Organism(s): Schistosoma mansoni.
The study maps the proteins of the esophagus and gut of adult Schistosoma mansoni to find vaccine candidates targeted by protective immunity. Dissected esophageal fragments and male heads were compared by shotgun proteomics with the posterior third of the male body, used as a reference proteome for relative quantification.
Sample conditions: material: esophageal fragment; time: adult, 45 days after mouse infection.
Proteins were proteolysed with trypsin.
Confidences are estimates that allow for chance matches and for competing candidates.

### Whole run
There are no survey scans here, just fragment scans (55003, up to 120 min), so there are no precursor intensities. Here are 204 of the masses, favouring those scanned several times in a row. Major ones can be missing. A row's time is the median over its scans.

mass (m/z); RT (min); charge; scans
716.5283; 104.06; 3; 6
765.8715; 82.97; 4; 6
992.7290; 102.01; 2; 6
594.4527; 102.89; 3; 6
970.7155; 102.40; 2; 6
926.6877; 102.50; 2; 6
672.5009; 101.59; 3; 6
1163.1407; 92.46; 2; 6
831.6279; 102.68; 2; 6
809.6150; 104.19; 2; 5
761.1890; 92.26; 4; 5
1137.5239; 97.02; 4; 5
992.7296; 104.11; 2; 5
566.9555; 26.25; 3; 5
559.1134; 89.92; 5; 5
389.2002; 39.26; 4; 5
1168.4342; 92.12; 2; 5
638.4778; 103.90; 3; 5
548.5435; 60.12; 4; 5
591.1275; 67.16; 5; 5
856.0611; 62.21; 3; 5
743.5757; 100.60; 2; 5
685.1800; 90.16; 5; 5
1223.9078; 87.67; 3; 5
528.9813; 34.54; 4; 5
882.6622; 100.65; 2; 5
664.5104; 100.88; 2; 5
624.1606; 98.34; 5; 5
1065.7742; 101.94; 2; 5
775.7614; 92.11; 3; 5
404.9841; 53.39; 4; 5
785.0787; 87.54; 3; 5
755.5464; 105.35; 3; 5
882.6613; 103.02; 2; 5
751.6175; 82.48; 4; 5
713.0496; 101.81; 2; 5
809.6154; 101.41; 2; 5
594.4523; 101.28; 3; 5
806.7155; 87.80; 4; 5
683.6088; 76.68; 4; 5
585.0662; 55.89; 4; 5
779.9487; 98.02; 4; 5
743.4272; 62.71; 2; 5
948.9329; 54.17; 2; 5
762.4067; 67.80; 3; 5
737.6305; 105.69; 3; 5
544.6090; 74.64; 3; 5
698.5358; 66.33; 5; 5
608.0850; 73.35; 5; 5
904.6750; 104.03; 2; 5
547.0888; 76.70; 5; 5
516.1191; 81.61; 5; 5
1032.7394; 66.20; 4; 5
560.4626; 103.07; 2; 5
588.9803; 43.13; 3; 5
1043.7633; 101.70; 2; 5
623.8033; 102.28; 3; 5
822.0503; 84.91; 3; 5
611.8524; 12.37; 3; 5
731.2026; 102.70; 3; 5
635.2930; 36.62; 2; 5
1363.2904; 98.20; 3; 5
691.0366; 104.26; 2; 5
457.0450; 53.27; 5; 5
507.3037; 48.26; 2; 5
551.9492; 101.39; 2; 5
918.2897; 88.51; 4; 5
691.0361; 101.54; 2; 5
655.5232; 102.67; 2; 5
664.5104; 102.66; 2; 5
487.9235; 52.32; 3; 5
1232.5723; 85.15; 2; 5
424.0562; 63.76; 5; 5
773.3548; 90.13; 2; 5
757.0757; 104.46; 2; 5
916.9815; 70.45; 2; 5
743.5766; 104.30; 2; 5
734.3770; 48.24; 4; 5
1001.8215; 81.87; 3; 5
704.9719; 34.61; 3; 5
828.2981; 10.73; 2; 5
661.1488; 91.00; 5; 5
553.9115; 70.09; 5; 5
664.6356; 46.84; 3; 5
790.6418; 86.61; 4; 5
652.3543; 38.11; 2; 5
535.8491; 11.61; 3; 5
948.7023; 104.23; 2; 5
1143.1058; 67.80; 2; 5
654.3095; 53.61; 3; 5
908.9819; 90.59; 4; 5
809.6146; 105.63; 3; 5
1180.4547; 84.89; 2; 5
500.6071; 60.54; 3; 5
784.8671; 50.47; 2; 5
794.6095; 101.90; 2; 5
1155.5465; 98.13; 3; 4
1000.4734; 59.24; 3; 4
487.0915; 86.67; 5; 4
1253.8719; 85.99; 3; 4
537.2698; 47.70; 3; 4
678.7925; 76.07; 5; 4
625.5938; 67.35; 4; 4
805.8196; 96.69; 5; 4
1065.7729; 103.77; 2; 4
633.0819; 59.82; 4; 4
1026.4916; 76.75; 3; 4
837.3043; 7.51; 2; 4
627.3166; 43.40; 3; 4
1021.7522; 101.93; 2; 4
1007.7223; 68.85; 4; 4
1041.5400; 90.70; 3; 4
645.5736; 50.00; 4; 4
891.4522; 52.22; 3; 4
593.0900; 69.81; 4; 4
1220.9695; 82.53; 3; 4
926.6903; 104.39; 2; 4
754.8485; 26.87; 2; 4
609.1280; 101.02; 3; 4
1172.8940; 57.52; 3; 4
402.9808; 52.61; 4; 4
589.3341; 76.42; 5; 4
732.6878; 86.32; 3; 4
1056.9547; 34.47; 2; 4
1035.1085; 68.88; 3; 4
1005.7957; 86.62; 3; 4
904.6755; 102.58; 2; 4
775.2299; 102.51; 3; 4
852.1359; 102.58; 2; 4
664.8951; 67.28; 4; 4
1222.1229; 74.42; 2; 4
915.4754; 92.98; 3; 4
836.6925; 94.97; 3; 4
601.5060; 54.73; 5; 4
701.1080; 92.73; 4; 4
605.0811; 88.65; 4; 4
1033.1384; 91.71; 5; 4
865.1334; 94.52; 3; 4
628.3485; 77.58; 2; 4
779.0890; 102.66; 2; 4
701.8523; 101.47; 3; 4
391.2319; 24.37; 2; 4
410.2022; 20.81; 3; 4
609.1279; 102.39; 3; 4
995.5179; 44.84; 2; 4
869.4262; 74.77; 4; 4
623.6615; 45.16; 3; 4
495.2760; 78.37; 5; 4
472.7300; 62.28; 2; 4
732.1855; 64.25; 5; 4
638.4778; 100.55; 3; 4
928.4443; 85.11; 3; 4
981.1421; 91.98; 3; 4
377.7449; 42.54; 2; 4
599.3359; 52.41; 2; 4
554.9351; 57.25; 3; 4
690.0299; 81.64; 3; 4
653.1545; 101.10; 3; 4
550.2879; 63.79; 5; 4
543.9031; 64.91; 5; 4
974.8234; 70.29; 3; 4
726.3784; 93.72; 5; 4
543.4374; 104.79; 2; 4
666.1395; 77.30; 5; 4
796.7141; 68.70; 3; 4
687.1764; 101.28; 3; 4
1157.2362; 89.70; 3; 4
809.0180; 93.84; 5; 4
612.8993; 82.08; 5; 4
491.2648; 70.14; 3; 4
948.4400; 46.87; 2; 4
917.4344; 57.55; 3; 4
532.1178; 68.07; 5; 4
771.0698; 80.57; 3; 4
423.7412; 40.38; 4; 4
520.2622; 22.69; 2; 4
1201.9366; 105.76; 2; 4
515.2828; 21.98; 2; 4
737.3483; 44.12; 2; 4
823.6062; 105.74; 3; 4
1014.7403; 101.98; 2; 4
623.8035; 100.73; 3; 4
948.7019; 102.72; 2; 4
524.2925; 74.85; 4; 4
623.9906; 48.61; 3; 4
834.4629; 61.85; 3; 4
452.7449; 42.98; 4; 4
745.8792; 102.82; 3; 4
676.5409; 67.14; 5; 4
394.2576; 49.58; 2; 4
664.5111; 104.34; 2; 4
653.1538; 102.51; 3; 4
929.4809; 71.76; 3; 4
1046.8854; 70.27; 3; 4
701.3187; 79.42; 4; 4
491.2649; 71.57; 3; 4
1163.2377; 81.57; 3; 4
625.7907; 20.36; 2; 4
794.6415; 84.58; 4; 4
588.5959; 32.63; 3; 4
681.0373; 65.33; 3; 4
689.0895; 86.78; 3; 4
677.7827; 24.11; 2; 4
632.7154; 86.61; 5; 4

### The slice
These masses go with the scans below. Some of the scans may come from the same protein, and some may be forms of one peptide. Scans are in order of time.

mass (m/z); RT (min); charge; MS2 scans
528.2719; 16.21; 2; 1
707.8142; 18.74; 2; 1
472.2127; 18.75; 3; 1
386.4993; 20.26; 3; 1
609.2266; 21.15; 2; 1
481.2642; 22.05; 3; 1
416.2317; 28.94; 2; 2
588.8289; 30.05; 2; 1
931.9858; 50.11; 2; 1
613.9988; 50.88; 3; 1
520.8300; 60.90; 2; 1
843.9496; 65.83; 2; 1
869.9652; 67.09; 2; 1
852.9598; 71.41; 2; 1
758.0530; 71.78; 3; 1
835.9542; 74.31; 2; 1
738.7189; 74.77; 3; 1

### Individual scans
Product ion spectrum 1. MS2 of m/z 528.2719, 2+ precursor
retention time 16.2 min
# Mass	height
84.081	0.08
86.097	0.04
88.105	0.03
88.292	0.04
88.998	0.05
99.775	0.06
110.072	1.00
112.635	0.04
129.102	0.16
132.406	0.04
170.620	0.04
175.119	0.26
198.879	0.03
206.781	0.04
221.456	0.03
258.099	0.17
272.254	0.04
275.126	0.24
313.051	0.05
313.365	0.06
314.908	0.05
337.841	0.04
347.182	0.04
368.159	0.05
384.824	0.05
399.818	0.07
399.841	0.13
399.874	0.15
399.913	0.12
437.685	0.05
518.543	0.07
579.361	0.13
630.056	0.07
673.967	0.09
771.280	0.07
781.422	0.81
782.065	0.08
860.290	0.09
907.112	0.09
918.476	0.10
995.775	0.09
Top hit: HHSDLYKR (almost certain, 98%)
Matched peaks: {"84.081": "imm. K-NH3", "86.097": "imm. L/I", "110.072": "imm. H", "175.119": "y1", "275.126": "b2", "579.361": "y4", "781.422": "y6", "918.476": "y7"}

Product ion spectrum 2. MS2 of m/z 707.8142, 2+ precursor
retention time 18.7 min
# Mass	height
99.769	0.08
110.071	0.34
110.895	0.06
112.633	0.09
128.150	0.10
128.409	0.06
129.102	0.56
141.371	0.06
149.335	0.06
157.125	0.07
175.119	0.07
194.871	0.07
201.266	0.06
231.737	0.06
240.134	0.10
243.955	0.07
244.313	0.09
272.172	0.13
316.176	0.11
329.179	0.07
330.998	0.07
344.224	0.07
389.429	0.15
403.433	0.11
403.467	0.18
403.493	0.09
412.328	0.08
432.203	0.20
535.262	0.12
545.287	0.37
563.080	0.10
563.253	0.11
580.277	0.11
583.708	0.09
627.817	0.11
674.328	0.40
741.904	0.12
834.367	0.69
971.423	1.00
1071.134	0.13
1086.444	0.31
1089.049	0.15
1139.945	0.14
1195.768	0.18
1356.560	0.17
Top hit: EKADHC[Carbamidomethyl]ELC[Carbamidomethyl]PR (almost certain, 99%)
Matched peaks: {"110.071": "imm. H", "175.119": "y1", "240.134": "b2-H2O", "272.172": "y2", "329.179": "b3", "432.203": "y3", "545.287": "y4", "563.253": "b5-H2O", "674.328": "y5", "834.367": "y6", "971.423": "y7", "1086.444": "y8"}

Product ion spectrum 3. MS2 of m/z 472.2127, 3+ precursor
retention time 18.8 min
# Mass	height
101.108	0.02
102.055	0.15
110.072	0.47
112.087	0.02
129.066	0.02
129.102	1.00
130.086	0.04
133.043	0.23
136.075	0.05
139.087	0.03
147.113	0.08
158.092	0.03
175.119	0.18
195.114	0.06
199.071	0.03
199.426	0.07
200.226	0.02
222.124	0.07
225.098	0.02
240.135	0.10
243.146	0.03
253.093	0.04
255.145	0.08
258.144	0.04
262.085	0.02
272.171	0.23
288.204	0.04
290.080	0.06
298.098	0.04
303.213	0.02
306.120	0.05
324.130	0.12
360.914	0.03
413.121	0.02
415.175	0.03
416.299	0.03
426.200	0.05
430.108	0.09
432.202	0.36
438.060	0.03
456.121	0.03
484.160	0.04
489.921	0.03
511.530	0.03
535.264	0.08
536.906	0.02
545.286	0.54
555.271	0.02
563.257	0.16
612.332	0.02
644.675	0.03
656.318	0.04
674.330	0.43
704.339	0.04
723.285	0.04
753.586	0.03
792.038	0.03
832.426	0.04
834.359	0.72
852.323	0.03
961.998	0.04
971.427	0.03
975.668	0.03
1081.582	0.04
Same neutral mass as scan 2, at another charge and at about the same time. Recurring here: scan 2's y1, y2, y3, y4, y5, y6 and y7.
Top hit: EKADHC[Carbamidomethyl]ELC[Carbamidomethyl]PR (almost certain, 99%)
Matched peaks: {"101.108": "imm. K", "102.055": "a1", "110.072": "imm. H", "112.087": "imm. R-NH3", "133.043": "imm. C(cam)", "158.092": "y1-NH3", "175.119": "y1", "225.098": "DH-CO internal", "240.135": "b2-H2O", "253.093": "DH internal", "255.145": "y2-NH3", "258.144": "b2", "262.085": "C[Carbamidomethyl]E-CO internal", "272.171": "y2", "290.080": "C[Carbamidomethyl]E internal", "298.098": "HC[Carbamidomethyl] internal", "324.130": "ADH internal", "413.121": "DHC[Carbamidomethyl] internal", "415.175": "y3-NH3", "426.200": "b4-H2O", "432.202": "y3", "484.160": "ADHC[Carbamidomethyl] internal", "545.286": "y4", "563.257": "b5-H2O", "656.318": "y5-H2O", "674.330": "y5", "723.285": "b6-H2O", "834.359": "y6", "852.323": "b7-H2O", "971.427": "y7"}

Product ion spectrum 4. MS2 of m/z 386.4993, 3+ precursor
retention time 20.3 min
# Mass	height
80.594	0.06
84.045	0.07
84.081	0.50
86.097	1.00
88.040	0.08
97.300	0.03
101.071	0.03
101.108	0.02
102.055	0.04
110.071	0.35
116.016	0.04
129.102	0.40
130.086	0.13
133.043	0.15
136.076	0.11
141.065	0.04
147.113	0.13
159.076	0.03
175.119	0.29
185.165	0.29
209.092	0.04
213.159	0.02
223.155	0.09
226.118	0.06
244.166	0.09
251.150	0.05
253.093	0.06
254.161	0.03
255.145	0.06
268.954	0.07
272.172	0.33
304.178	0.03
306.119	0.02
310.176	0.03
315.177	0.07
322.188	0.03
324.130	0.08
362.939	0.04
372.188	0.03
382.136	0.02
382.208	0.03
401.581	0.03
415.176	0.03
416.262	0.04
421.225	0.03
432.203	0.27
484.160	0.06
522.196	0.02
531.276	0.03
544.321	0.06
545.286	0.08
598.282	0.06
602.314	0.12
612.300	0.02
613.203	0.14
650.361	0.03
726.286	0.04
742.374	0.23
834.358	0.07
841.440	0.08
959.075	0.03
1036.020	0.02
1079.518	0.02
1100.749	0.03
Against scan 2, this peptide measures about 257.14 Da lighter. The peaks in common include that scan's y1, y2, y3, y4 and y6.
Top hit: ADHC[Carbamidomethyl]ELC[Carbamidomethyl]PR (almost certain, 99%)
Matched peaks: {"84.045": "imm. E-H2O", "86.097": "imm. L/I", "88.040": "imm. D", "102.055": "imm. E", "110.071": "imm. H", "133.043": "imm. C(cam)", "159.076": "a2", "175.119": "y1", "253.093": "DH internal", "254.161": "y2-H2O", "255.145": "y2-NH3", "272.172": "y2", "306.119": "b3-H2O", "324.130": "b3", "415.176": "y3-NH3", "432.203": "y3", "484.160": "b4", "545.286": "y4", "613.203": "b5", "726.286": "b6", "834.358": "y6"}

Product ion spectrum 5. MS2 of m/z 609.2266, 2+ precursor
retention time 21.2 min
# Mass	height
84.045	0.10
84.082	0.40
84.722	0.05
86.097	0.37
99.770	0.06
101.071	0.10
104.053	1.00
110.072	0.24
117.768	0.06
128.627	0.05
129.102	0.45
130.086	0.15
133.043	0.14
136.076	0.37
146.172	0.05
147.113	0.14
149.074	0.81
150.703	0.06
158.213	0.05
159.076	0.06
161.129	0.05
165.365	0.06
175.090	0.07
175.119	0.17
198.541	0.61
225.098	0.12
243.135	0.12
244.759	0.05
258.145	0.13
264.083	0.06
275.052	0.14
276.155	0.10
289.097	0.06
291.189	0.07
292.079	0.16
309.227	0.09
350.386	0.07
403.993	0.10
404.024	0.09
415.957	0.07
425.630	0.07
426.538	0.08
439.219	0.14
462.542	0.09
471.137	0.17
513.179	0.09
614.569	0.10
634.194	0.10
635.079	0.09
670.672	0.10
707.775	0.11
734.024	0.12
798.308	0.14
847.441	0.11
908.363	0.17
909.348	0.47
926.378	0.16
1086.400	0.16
Top hit: MC[Carbamidomethyl]QEDDYEK (highly likely, 95%)
Matched peaks: {"84.045": "imm. E-H2O", "84.082": "imm. K-NH3", "101.071": "imm. Q", "104.053": "imm. M", "129.102": "y1-H2O", "130.086": "y1-NH3", "133.043": "imm. C(cam)", "136.076": "imm. Y", "147.113": "y1", "258.145": "y2-H2O", "264.083": "a2", "276.155": "y2", "292.079": "b2", "439.219": "y3", "798.308": "y6", "908.363": "y7-H2O", "909.348": "y7-NH3", "926.378": "y7", "1086.400": "y8"}

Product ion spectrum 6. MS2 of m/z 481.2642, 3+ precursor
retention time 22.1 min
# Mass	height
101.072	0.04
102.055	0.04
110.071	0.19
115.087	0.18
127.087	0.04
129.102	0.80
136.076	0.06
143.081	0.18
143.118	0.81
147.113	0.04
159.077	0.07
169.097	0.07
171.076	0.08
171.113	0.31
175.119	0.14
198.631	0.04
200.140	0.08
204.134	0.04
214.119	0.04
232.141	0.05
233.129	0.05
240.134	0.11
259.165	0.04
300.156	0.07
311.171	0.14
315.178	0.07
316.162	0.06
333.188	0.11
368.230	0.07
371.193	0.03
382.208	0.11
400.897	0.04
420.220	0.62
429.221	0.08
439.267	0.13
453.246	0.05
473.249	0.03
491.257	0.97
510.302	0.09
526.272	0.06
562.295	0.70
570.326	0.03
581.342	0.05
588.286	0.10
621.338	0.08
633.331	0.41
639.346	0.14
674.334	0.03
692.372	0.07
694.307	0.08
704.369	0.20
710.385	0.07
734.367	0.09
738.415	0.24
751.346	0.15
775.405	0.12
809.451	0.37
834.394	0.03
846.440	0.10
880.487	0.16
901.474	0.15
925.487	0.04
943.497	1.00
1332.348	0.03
Top hit: unidentified

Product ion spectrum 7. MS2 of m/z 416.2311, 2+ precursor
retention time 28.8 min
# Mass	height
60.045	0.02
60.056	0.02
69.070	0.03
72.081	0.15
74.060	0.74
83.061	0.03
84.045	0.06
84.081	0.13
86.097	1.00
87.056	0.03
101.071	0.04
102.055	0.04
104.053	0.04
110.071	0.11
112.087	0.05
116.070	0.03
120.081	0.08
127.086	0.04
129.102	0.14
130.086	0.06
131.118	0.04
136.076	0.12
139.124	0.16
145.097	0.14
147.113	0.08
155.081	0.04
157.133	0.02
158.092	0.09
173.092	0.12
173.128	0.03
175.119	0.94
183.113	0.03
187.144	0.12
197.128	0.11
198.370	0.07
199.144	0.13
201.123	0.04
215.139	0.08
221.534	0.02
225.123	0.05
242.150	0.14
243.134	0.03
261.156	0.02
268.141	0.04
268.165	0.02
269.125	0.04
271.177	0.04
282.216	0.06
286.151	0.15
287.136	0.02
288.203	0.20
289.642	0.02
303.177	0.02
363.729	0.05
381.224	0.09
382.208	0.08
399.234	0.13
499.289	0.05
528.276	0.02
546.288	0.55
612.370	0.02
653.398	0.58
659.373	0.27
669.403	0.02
Top hit: ATIEEIR (highly likely, 95%)
Matched peaks: {"74.060": "imm. T", "84.045": "imm. E-H2O", "86.097": "imm. L/I", "102.055": "imm. E", "112.087": "imm. R-NH3", "145.097": "a2", "155.081": "b2-H2O", "158.092": "y1-NH3", "173.092": "b2", "175.119": "y1", "187.144": "TI-CO internal", "197.128": "TI-H2O internal", "215.139": "TI internal", "225.123": "IE-H2O internal", "243.134": "IE internal", "268.165": "b3-H2O", "271.177": "y2-NH3", "288.203": "y2", "399.234": "y3-H2O", "528.276": "y4-H2O", "546.288": "y4", "659.373": "y5"}

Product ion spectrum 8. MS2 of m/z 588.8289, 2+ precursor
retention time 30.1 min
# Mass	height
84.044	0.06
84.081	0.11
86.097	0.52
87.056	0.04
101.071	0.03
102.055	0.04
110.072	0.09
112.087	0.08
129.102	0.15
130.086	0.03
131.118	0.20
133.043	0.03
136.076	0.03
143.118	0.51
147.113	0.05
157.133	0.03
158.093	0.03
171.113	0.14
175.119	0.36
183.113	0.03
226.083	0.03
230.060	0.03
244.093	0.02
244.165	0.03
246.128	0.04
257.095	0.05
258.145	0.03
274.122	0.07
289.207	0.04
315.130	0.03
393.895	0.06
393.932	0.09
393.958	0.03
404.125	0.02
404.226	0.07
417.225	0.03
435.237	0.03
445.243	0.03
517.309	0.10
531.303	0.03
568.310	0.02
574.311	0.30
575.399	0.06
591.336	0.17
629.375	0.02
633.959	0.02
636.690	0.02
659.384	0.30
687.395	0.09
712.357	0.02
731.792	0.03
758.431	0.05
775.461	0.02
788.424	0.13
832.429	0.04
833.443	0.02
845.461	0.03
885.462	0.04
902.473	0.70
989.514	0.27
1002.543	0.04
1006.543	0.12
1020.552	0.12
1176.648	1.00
Top hit: GISGSALPYRR (almost certain, 99%)
Matched peaks: {"86.097": "imm. L/I", "112.087": "imm. R-NH3", "136.076": "imm. Y", "143.118": "a2", "158.093": "y1-NH3", "171.113": "b2", "175.119": "y1", "258.145": "b3", "417.225": "PYR internal", "445.243": "ALPY internal", "568.310": "b7-H2O", "574.311": "y4-NH3", "591.336": "y4", "687.395": "y5-NH3", "758.431": "y6-NH3", "775.461": "y6", "845.461": "y7-NH3", "989.514": "y9-NH3", "1002.543": "b10", "1006.543": "y9", "1176.648": "p"}
Probable co-eluting peptide: LC[Carbamidomethyl]NEAALSAAR [z=2] - b2 274.122, y4 404.226, y5 517.309, y7 659.384, y8 788.424, y9 902.473

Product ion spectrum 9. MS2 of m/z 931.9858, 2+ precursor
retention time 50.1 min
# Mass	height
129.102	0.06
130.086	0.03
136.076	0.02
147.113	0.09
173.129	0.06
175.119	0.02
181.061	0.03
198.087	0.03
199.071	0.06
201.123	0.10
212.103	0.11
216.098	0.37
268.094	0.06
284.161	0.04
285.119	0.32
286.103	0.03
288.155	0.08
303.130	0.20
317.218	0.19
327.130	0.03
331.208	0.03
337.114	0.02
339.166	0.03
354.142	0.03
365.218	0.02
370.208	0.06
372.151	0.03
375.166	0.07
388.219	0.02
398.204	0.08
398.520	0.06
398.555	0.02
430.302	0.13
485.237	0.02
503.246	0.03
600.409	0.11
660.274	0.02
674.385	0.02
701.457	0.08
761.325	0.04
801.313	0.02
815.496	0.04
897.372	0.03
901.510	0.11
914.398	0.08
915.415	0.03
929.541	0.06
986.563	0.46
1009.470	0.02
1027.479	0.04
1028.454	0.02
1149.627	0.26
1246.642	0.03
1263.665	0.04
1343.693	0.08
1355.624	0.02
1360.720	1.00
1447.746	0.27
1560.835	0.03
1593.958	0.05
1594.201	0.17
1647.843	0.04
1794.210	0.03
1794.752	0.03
Top hit: SQSLSPNYGNNTGIIGLK (almost certain, 99%)
Matched peaks: {"129.102": "y1-H2O", "130.086": "y1-NH3", "136.076": "imm. Y", "147.113": "y1", "173.129": "SL-CO internal", "198.087": "b2-H2O", "199.071": "b2-NH3", "201.123": "SL internal", "212.103": "PN internal", "216.098": "b2", "285.119": "b3-H2O", "286.103": "b3-NH3", "288.155": "SLS internal", "303.130": "b3", "317.218": "y3", "375.166": "PNY internal", "398.204": "b4-H2O", "430.302": "y4", "485.237": "b5-H2O", "503.246": "b5", "600.409": "y6", "660.274": "PNYGNN internal", "701.457": "y7", "815.496": "y8", "929.541": "y9", "986.563": "y10", "1149.627": "y11", "1246.642": "y12-NH3", "1263.665": "y12", "1343.693": "y13-NH3", "1360.720": "y13", "1447.746": "y14", "1560.835": "y15"}

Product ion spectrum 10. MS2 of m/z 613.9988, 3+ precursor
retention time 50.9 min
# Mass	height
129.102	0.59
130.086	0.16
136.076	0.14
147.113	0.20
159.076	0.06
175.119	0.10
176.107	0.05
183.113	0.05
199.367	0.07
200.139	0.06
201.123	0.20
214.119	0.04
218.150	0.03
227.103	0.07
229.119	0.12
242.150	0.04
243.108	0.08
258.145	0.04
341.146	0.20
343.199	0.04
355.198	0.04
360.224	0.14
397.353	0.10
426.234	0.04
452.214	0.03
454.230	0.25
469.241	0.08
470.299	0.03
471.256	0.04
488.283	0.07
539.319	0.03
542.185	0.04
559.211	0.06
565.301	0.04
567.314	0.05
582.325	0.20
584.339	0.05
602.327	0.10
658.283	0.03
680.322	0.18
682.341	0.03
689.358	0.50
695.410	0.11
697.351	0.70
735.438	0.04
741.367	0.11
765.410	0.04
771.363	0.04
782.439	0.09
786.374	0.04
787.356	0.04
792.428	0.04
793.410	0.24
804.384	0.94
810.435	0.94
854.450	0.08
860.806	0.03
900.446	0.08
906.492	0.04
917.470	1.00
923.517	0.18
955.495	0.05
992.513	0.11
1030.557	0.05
Top hit: DLKPENLLLDSNQNVK (almost certain, 99%)
Matched peaks: {"129.102": "y1-H2O", "130.086": "y1-NH3", "147.113": "y1", "201.123": "a2", "214.119": "NV internal", "227.103": "PE internal", "229.119": "b2", "243.108": "NQ internal", "341.146": "PEN internal", "343.199": "y3-NH3", "355.198": "KPE internal", "360.224": "y3", "454.230": "PENL internal", "469.241": "KPEN internal", "471.256": "y4-NH3", "488.283": "y4", "565.301": "b5-H2O", "567.314": "b10-H2O++", "602.327": "y5", "680.322": "b6-NH3", "689.358": "y6", "697.351": "b6", "782.439": "a7", "786.374": "y7-H2O", "787.356": "y7-NH3", "792.428": "b7-H2O", "793.410": "b7-NH3", "804.384": "y7", "810.435": "b7", "900.446": "y8-NH3", "906.492": "b8-NH3", "917.470": "y8", "923.517": "b8", "1030.557": "y9"}

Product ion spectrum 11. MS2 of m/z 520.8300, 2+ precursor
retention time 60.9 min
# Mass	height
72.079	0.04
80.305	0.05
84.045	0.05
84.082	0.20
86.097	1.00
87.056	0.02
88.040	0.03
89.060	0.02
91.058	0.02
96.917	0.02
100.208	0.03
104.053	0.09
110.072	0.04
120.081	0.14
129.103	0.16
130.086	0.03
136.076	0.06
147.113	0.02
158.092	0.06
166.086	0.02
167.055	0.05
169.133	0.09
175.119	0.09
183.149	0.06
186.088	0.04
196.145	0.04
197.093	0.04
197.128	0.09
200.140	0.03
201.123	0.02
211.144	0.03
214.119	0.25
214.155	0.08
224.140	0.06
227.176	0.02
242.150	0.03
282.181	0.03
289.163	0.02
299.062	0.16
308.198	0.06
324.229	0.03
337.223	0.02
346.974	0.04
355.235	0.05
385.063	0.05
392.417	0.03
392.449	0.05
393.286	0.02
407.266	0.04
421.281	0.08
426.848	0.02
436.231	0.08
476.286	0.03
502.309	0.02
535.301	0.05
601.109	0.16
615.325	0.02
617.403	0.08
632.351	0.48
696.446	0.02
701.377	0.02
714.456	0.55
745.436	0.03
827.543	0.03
Top hit: VNLPPIIFK (almost certain, 99%)
Matched peaks: {"72.079": "imm. V", "84.082": "imm. K-NH3", "86.097": "imm. L/I", "87.056": "imm. N", "120.081": "imm. F", "129.103": "y1-H2O", "130.086": "y1-NH3", "147.113": "y1", "183.149": "LP-CO internal", "197.093": "b2-NH3", "211.144": "LP internal", "214.119": "b2", "227.176": "II internal", "308.198": "LPP internal", "324.229": "PII internal", "407.266": "y3", "421.281": "LPPI internal", "617.403": "y5", "714.456": "y6", "827.543": "y7"}

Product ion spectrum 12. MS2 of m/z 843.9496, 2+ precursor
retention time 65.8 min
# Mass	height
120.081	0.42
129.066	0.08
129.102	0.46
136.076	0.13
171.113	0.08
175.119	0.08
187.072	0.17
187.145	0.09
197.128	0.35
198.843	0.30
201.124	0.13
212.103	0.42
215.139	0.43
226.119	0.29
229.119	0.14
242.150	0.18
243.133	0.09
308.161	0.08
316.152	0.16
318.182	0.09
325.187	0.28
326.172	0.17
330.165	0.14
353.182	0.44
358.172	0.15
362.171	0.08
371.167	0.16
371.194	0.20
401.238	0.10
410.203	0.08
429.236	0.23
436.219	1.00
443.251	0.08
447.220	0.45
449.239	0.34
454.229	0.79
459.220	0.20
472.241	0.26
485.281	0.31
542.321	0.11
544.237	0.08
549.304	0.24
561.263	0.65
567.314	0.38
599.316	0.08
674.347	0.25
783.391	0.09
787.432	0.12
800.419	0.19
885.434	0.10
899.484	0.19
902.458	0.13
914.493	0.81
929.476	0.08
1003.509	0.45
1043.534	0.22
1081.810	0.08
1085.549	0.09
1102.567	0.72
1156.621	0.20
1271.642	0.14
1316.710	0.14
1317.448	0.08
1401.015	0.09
Top hit: ELQTIVTDLINKDQG (almost certain, 99%)
Matched peaks: {"187.072": "y2-NH3", "215.139": "a2", "243.133": "b2", "316.152": "VTD internal", "330.165": "TDL internal", "353.182": "b3-H2O", "358.172": "NKD internal", "371.194": "b3", "429.236": "IVTD internal", "443.251": "TDLI internal", "447.220": "y4", "454.229": "b4-H2O", "472.241": "b4", "544.237": "y5-NH3", "561.263": "y5", "567.314": "b5-H2O", "674.347": "y6", "787.432": "y7", "885.434": "y8-NH3", "902.458": "y8", "1003.509": "y9", "1085.549": "y10-NH3", "1102.567": "y10", "1316.710": "y12"}

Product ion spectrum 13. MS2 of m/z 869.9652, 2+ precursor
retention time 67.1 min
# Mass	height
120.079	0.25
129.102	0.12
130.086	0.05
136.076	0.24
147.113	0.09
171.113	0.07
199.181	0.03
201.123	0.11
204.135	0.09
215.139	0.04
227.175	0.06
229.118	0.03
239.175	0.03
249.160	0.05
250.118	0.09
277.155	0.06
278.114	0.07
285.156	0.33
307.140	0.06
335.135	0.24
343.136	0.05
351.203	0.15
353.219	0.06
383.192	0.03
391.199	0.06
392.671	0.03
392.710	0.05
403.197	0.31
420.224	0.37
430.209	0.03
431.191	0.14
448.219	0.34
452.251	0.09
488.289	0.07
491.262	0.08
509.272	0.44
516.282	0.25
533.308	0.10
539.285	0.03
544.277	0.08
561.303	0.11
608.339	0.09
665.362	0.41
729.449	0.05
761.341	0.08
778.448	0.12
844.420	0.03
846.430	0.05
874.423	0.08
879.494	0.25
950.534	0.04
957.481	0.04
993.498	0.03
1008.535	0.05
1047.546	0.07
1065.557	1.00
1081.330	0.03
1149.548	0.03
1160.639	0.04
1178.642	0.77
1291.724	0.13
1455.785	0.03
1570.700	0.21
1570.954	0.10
Top hit: IGNYIIGETLGVGTFGK (highly likely, 90%)
Matched peaks: {"120.079": "imm. F", "129.102": "y1-H2O", "130.086": "y1-NH3", "136.076": "imm. Y", "147.113": "y1", "171.113": "b2", "199.181": "II-CO internal", "204.135": "y2", "215.139": "TL internal", "227.175": "II internal", "249.160": "YI-CO internal", "250.118": "NY-CO internal", "277.155": "YI internal", "278.114": "NY internal", "285.156": "b3", "335.135": "GNY internal", "351.203": "y3", "391.199": "NYI internal", "420.224": "a4", "430.209": "b4-H2O", "431.191": "b4-NH3", "448.219": "b4", "452.251": "y4", "491.262": "y5-H2O", "509.272": "y5", "533.308": "a5", "544.277": "b5-NH3", "561.303": "b5", "608.339": "y6", "665.362": "y7", "778.448": "y8", "879.494": "y9", "1008.535": "y10", "1047.546": "y11-H2O", "1065.557": "y11", "1160.639": "y12-H2O", "1178.642": "y12", "1291.724": "y13"}

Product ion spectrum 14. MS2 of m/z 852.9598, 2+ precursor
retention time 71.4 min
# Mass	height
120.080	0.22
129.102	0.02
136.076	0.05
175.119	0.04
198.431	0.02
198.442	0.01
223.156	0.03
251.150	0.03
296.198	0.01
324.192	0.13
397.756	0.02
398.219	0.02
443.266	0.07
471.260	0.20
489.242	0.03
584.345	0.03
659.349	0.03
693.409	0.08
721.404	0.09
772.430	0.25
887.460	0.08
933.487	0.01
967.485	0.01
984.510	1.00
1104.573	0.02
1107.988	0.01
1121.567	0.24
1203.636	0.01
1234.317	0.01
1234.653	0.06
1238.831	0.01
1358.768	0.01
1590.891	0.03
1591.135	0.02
Top hit: [Gln->pyro-Glu]-QIVFLHPDLGIGGAER (almost certain, 99%)
Matched peaks: {"120.080": "imm. F", "175.119": "y1", "223.156": "LH-CO internal", "251.150": "LH internal", "296.198": "a3", "324.192": "b3", "398.219": "FLH internal", "443.266": "a4", "471.260": "b4", "489.242": "y5", "584.345": "b5", "659.349": "y7", "693.409": "a6", "721.404": "b6", "772.430": "y8", "887.460": "y9", "933.487": "b8", "967.485": "y10-NH3", "984.510": "y10", "1121.567": "y11", "1234.653": "y12"}

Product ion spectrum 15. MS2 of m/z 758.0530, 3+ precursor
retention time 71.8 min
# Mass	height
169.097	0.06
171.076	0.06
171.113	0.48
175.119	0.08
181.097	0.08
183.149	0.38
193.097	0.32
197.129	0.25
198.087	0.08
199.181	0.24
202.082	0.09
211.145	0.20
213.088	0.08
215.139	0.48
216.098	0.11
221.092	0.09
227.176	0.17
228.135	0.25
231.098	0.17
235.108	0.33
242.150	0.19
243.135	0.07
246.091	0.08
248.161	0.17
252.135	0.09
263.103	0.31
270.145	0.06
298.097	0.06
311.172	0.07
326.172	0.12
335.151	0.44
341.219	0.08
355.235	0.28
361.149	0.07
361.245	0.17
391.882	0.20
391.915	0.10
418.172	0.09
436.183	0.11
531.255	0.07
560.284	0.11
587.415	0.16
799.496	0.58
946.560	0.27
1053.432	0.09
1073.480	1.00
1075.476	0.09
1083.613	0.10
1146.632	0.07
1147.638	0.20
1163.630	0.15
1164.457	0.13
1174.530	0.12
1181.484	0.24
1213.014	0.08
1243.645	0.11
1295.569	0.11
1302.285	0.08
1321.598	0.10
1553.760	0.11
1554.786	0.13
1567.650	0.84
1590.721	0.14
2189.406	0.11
Top hit: AVGYNTIFYC[Carbamidomethyl]HFPDLLLTK (almost certain, 99%)
Matched peaks: {"171.113": "b2", "228.135": "b3", "248.161": "y2", "326.172": "PDL internal", "361.245": "y3", "436.183": "GYNT internal", "587.415": "y5", "799.496": "y7", "946.560": "y8", "1083.613": "y9", "1243.645": "y10", "1553.760": "y12"}

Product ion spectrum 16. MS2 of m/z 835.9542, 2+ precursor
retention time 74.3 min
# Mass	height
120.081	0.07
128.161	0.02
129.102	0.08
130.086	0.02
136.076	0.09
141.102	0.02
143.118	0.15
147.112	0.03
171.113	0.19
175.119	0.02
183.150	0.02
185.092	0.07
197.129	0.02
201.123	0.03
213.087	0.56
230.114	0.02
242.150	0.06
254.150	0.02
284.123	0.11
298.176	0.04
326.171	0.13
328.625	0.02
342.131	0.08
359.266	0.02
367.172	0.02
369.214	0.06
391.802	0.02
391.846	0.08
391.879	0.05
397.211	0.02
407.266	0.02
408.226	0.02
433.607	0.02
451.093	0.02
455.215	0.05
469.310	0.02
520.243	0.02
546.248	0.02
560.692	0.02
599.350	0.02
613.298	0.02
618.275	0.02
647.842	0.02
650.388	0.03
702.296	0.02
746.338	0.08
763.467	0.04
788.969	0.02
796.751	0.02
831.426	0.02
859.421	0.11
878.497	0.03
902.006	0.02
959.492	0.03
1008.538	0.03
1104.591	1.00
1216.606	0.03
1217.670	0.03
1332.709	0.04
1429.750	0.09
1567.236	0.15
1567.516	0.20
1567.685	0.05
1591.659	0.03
Top hit: GLAPDIPEDLYQLVK (almost certain, 99%)
Matched peaks: {"129.102": "y1-H2O", "130.086": "y1-NH3", "136.076": "imm. Y", "143.118": "a2", "147.112": "y1", "171.113": "b2", "185.092": "PD-CO internal", "213.087": "PD internal", "242.150": "b3", "284.123": "APD internal", "326.171": "PDI internal", "342.131": "PED internal", "359.266": "y3", "455.215": "DIPE internal", "469.310": "y4-H2O", "520.243": "DLYQ internal", "618.275": "PEDLY internal", "650.388": "y5", "746.338": "PEDLYQ internal", "763.467": "y6", "878.497": "y7", "1104.591": "y9", "1217.670": "y10", "1332.709": "y11", "1429.750": "y12"}

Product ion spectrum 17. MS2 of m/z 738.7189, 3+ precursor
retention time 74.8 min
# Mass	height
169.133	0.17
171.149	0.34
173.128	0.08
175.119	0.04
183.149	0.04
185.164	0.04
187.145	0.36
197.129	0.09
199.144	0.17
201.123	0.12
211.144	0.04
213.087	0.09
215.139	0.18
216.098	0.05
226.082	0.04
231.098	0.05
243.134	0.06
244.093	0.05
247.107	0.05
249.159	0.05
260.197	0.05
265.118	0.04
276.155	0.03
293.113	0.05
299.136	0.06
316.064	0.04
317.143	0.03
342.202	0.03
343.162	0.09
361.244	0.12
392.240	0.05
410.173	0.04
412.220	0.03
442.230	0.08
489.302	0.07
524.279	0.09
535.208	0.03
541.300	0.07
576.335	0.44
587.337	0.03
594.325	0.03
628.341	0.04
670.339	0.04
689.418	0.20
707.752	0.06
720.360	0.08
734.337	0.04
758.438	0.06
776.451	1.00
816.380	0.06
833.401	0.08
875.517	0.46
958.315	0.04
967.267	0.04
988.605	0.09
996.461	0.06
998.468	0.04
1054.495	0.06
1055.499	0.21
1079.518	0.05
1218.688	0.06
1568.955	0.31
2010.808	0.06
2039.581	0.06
Top hit: VVENVEYYTELVSLSQTLK (highly likely, 90%)
Matched peaks: {"171.149": "a2", "173.128": "SL-CO internal", "187.145": "TL-CO internal", "197.129": "TL-H2O internal", "199.144": "b2", "201.123": "SL internal", "213.087": "TE-H2O internal", "215.139": "TL internal", "216.098": "SQ internal", "226.082": "EN-H2O internal", "231.098": "TE internal", "243.134": "EL internal", "244.093": "EN internal", "247.107": "YT-H2O internal", "260.197": "y2", "265.118": "YT internal", "293.113": "EY internal", "299.136": "SQT-H2O internal", "317.143": "SQT internal", "342.202": "ELV internal", "343.162": "VEN internal", "361.244": "y3", "442.230": "b4", "489.302": "y4", "541.300": "b5", "576.335": "y5", "670.339": "b6", "689.418": "y6", "758.438": "y7-H2O", "776.451": "y7", "816.380": "b7-NH3", "833.401": "b7", "875.517": "y8", "988.605": "y9", "996.461": "b8", "1218.688": "y11"}

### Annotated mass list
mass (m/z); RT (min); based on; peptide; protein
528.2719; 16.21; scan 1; HHSDLYKR; 60S ribosomal protein L32 (A0A5K4F7C5)
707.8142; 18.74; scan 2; EKADHC[Carbamidomethyl]ELC[Carbamidomethyl]PR; MRH domain-containing protein (A0A3Q0KQP6)
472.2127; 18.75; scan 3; EKADHC[Carbamidomethyl]ELC[Carbamidomethyl]PR; MRH domain-containing protein (A0A3Q0KQP6)
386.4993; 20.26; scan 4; ADHC[Carbamidomethyl]ELC[Carbamidomethyl]PR; MRH domain-containing protein (A0A3Q0KQP6)
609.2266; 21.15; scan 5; MC[Carbamidomethyl]QEDDYEK; MRH domain-containing protein (A0A3Q0KQP6)
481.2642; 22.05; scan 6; unknown; -
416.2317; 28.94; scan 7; ATIEEIR; non-specific serine/threonine protein kinase (A0A3G6V9T0)
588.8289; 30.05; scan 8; GISGSALPYRR; Small ribosomal subunit protein uS15 (G4VJD7)
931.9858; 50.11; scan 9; SQSLSPNYGNNTGIIGLK; non-specific serine/threonine protein kinase (A0A3G6V9T0)
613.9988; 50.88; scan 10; DLKPENLLLDSNQNVK; non-specific serine/threonine protein kinase (A0A3G6V9T0)
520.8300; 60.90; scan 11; VNLPPIIFK; MRH domain-containing protein (A0A3Q0KQP6)
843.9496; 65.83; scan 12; ELQTIVTDLINKDQG; Alpha-1,3/1,6-mannosyltransferase ALG2 (G4VG79)
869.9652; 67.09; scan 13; IGNYIIGETLGVGTFGK; non-specific serine/threonine protein kinase (A0A3G6V9T0)
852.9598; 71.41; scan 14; [Gln->pyro-Glu]-QIVFLHPDLGIGGAER; Alpha-1,3/1,6-mannosyltransferase ALG2 (G4VG79)
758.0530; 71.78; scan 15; AVGYNTIFYC[Carbamidomethyl]HFPDLLLTK; Alpha-1,3/1,6-mannosyltransferase ALG2 (G4VG79)
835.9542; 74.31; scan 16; GLAPDIPEDLYQLVK; Small ribosomal subunit protein uS15 (G4VJD7)
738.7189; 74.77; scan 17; VVENVEYYTELVSLSQTLK; Alpha-1,3/1,6-mannosyltransferase ALG2 (G4VG79)

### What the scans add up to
- Scans 2, 3, 4, 5 and 11: 4 peptides of MRH domain-containing protein (A0A3Q0KQP6). These scans cover residues 261-271, 847-855 and 1016-1024 of its 1041 residues.
- Scans 7, 9, 10 and 13: 4 peptides of non-specific serine/threonine protein kinase (A0A3G6V9T0). These scans cover residues 17-33, 143-158, 261-267 and 390-407 of its 651 residues.
- Scans 8 and 16: 2 peptides of Small ribosomal subunit protein uS15 (G4VJD7). These scans cover residues 10-20 and 79-93 of its 151 residues.
- Scans 12, 14, 15 and 17: 4 peptides of Alpha-1,3/1,6-mannosyltransferase ALG2 (G4VG79). These scans cover residues 4-19, 113-131, 282-300 and 419-433 of its 433 residues.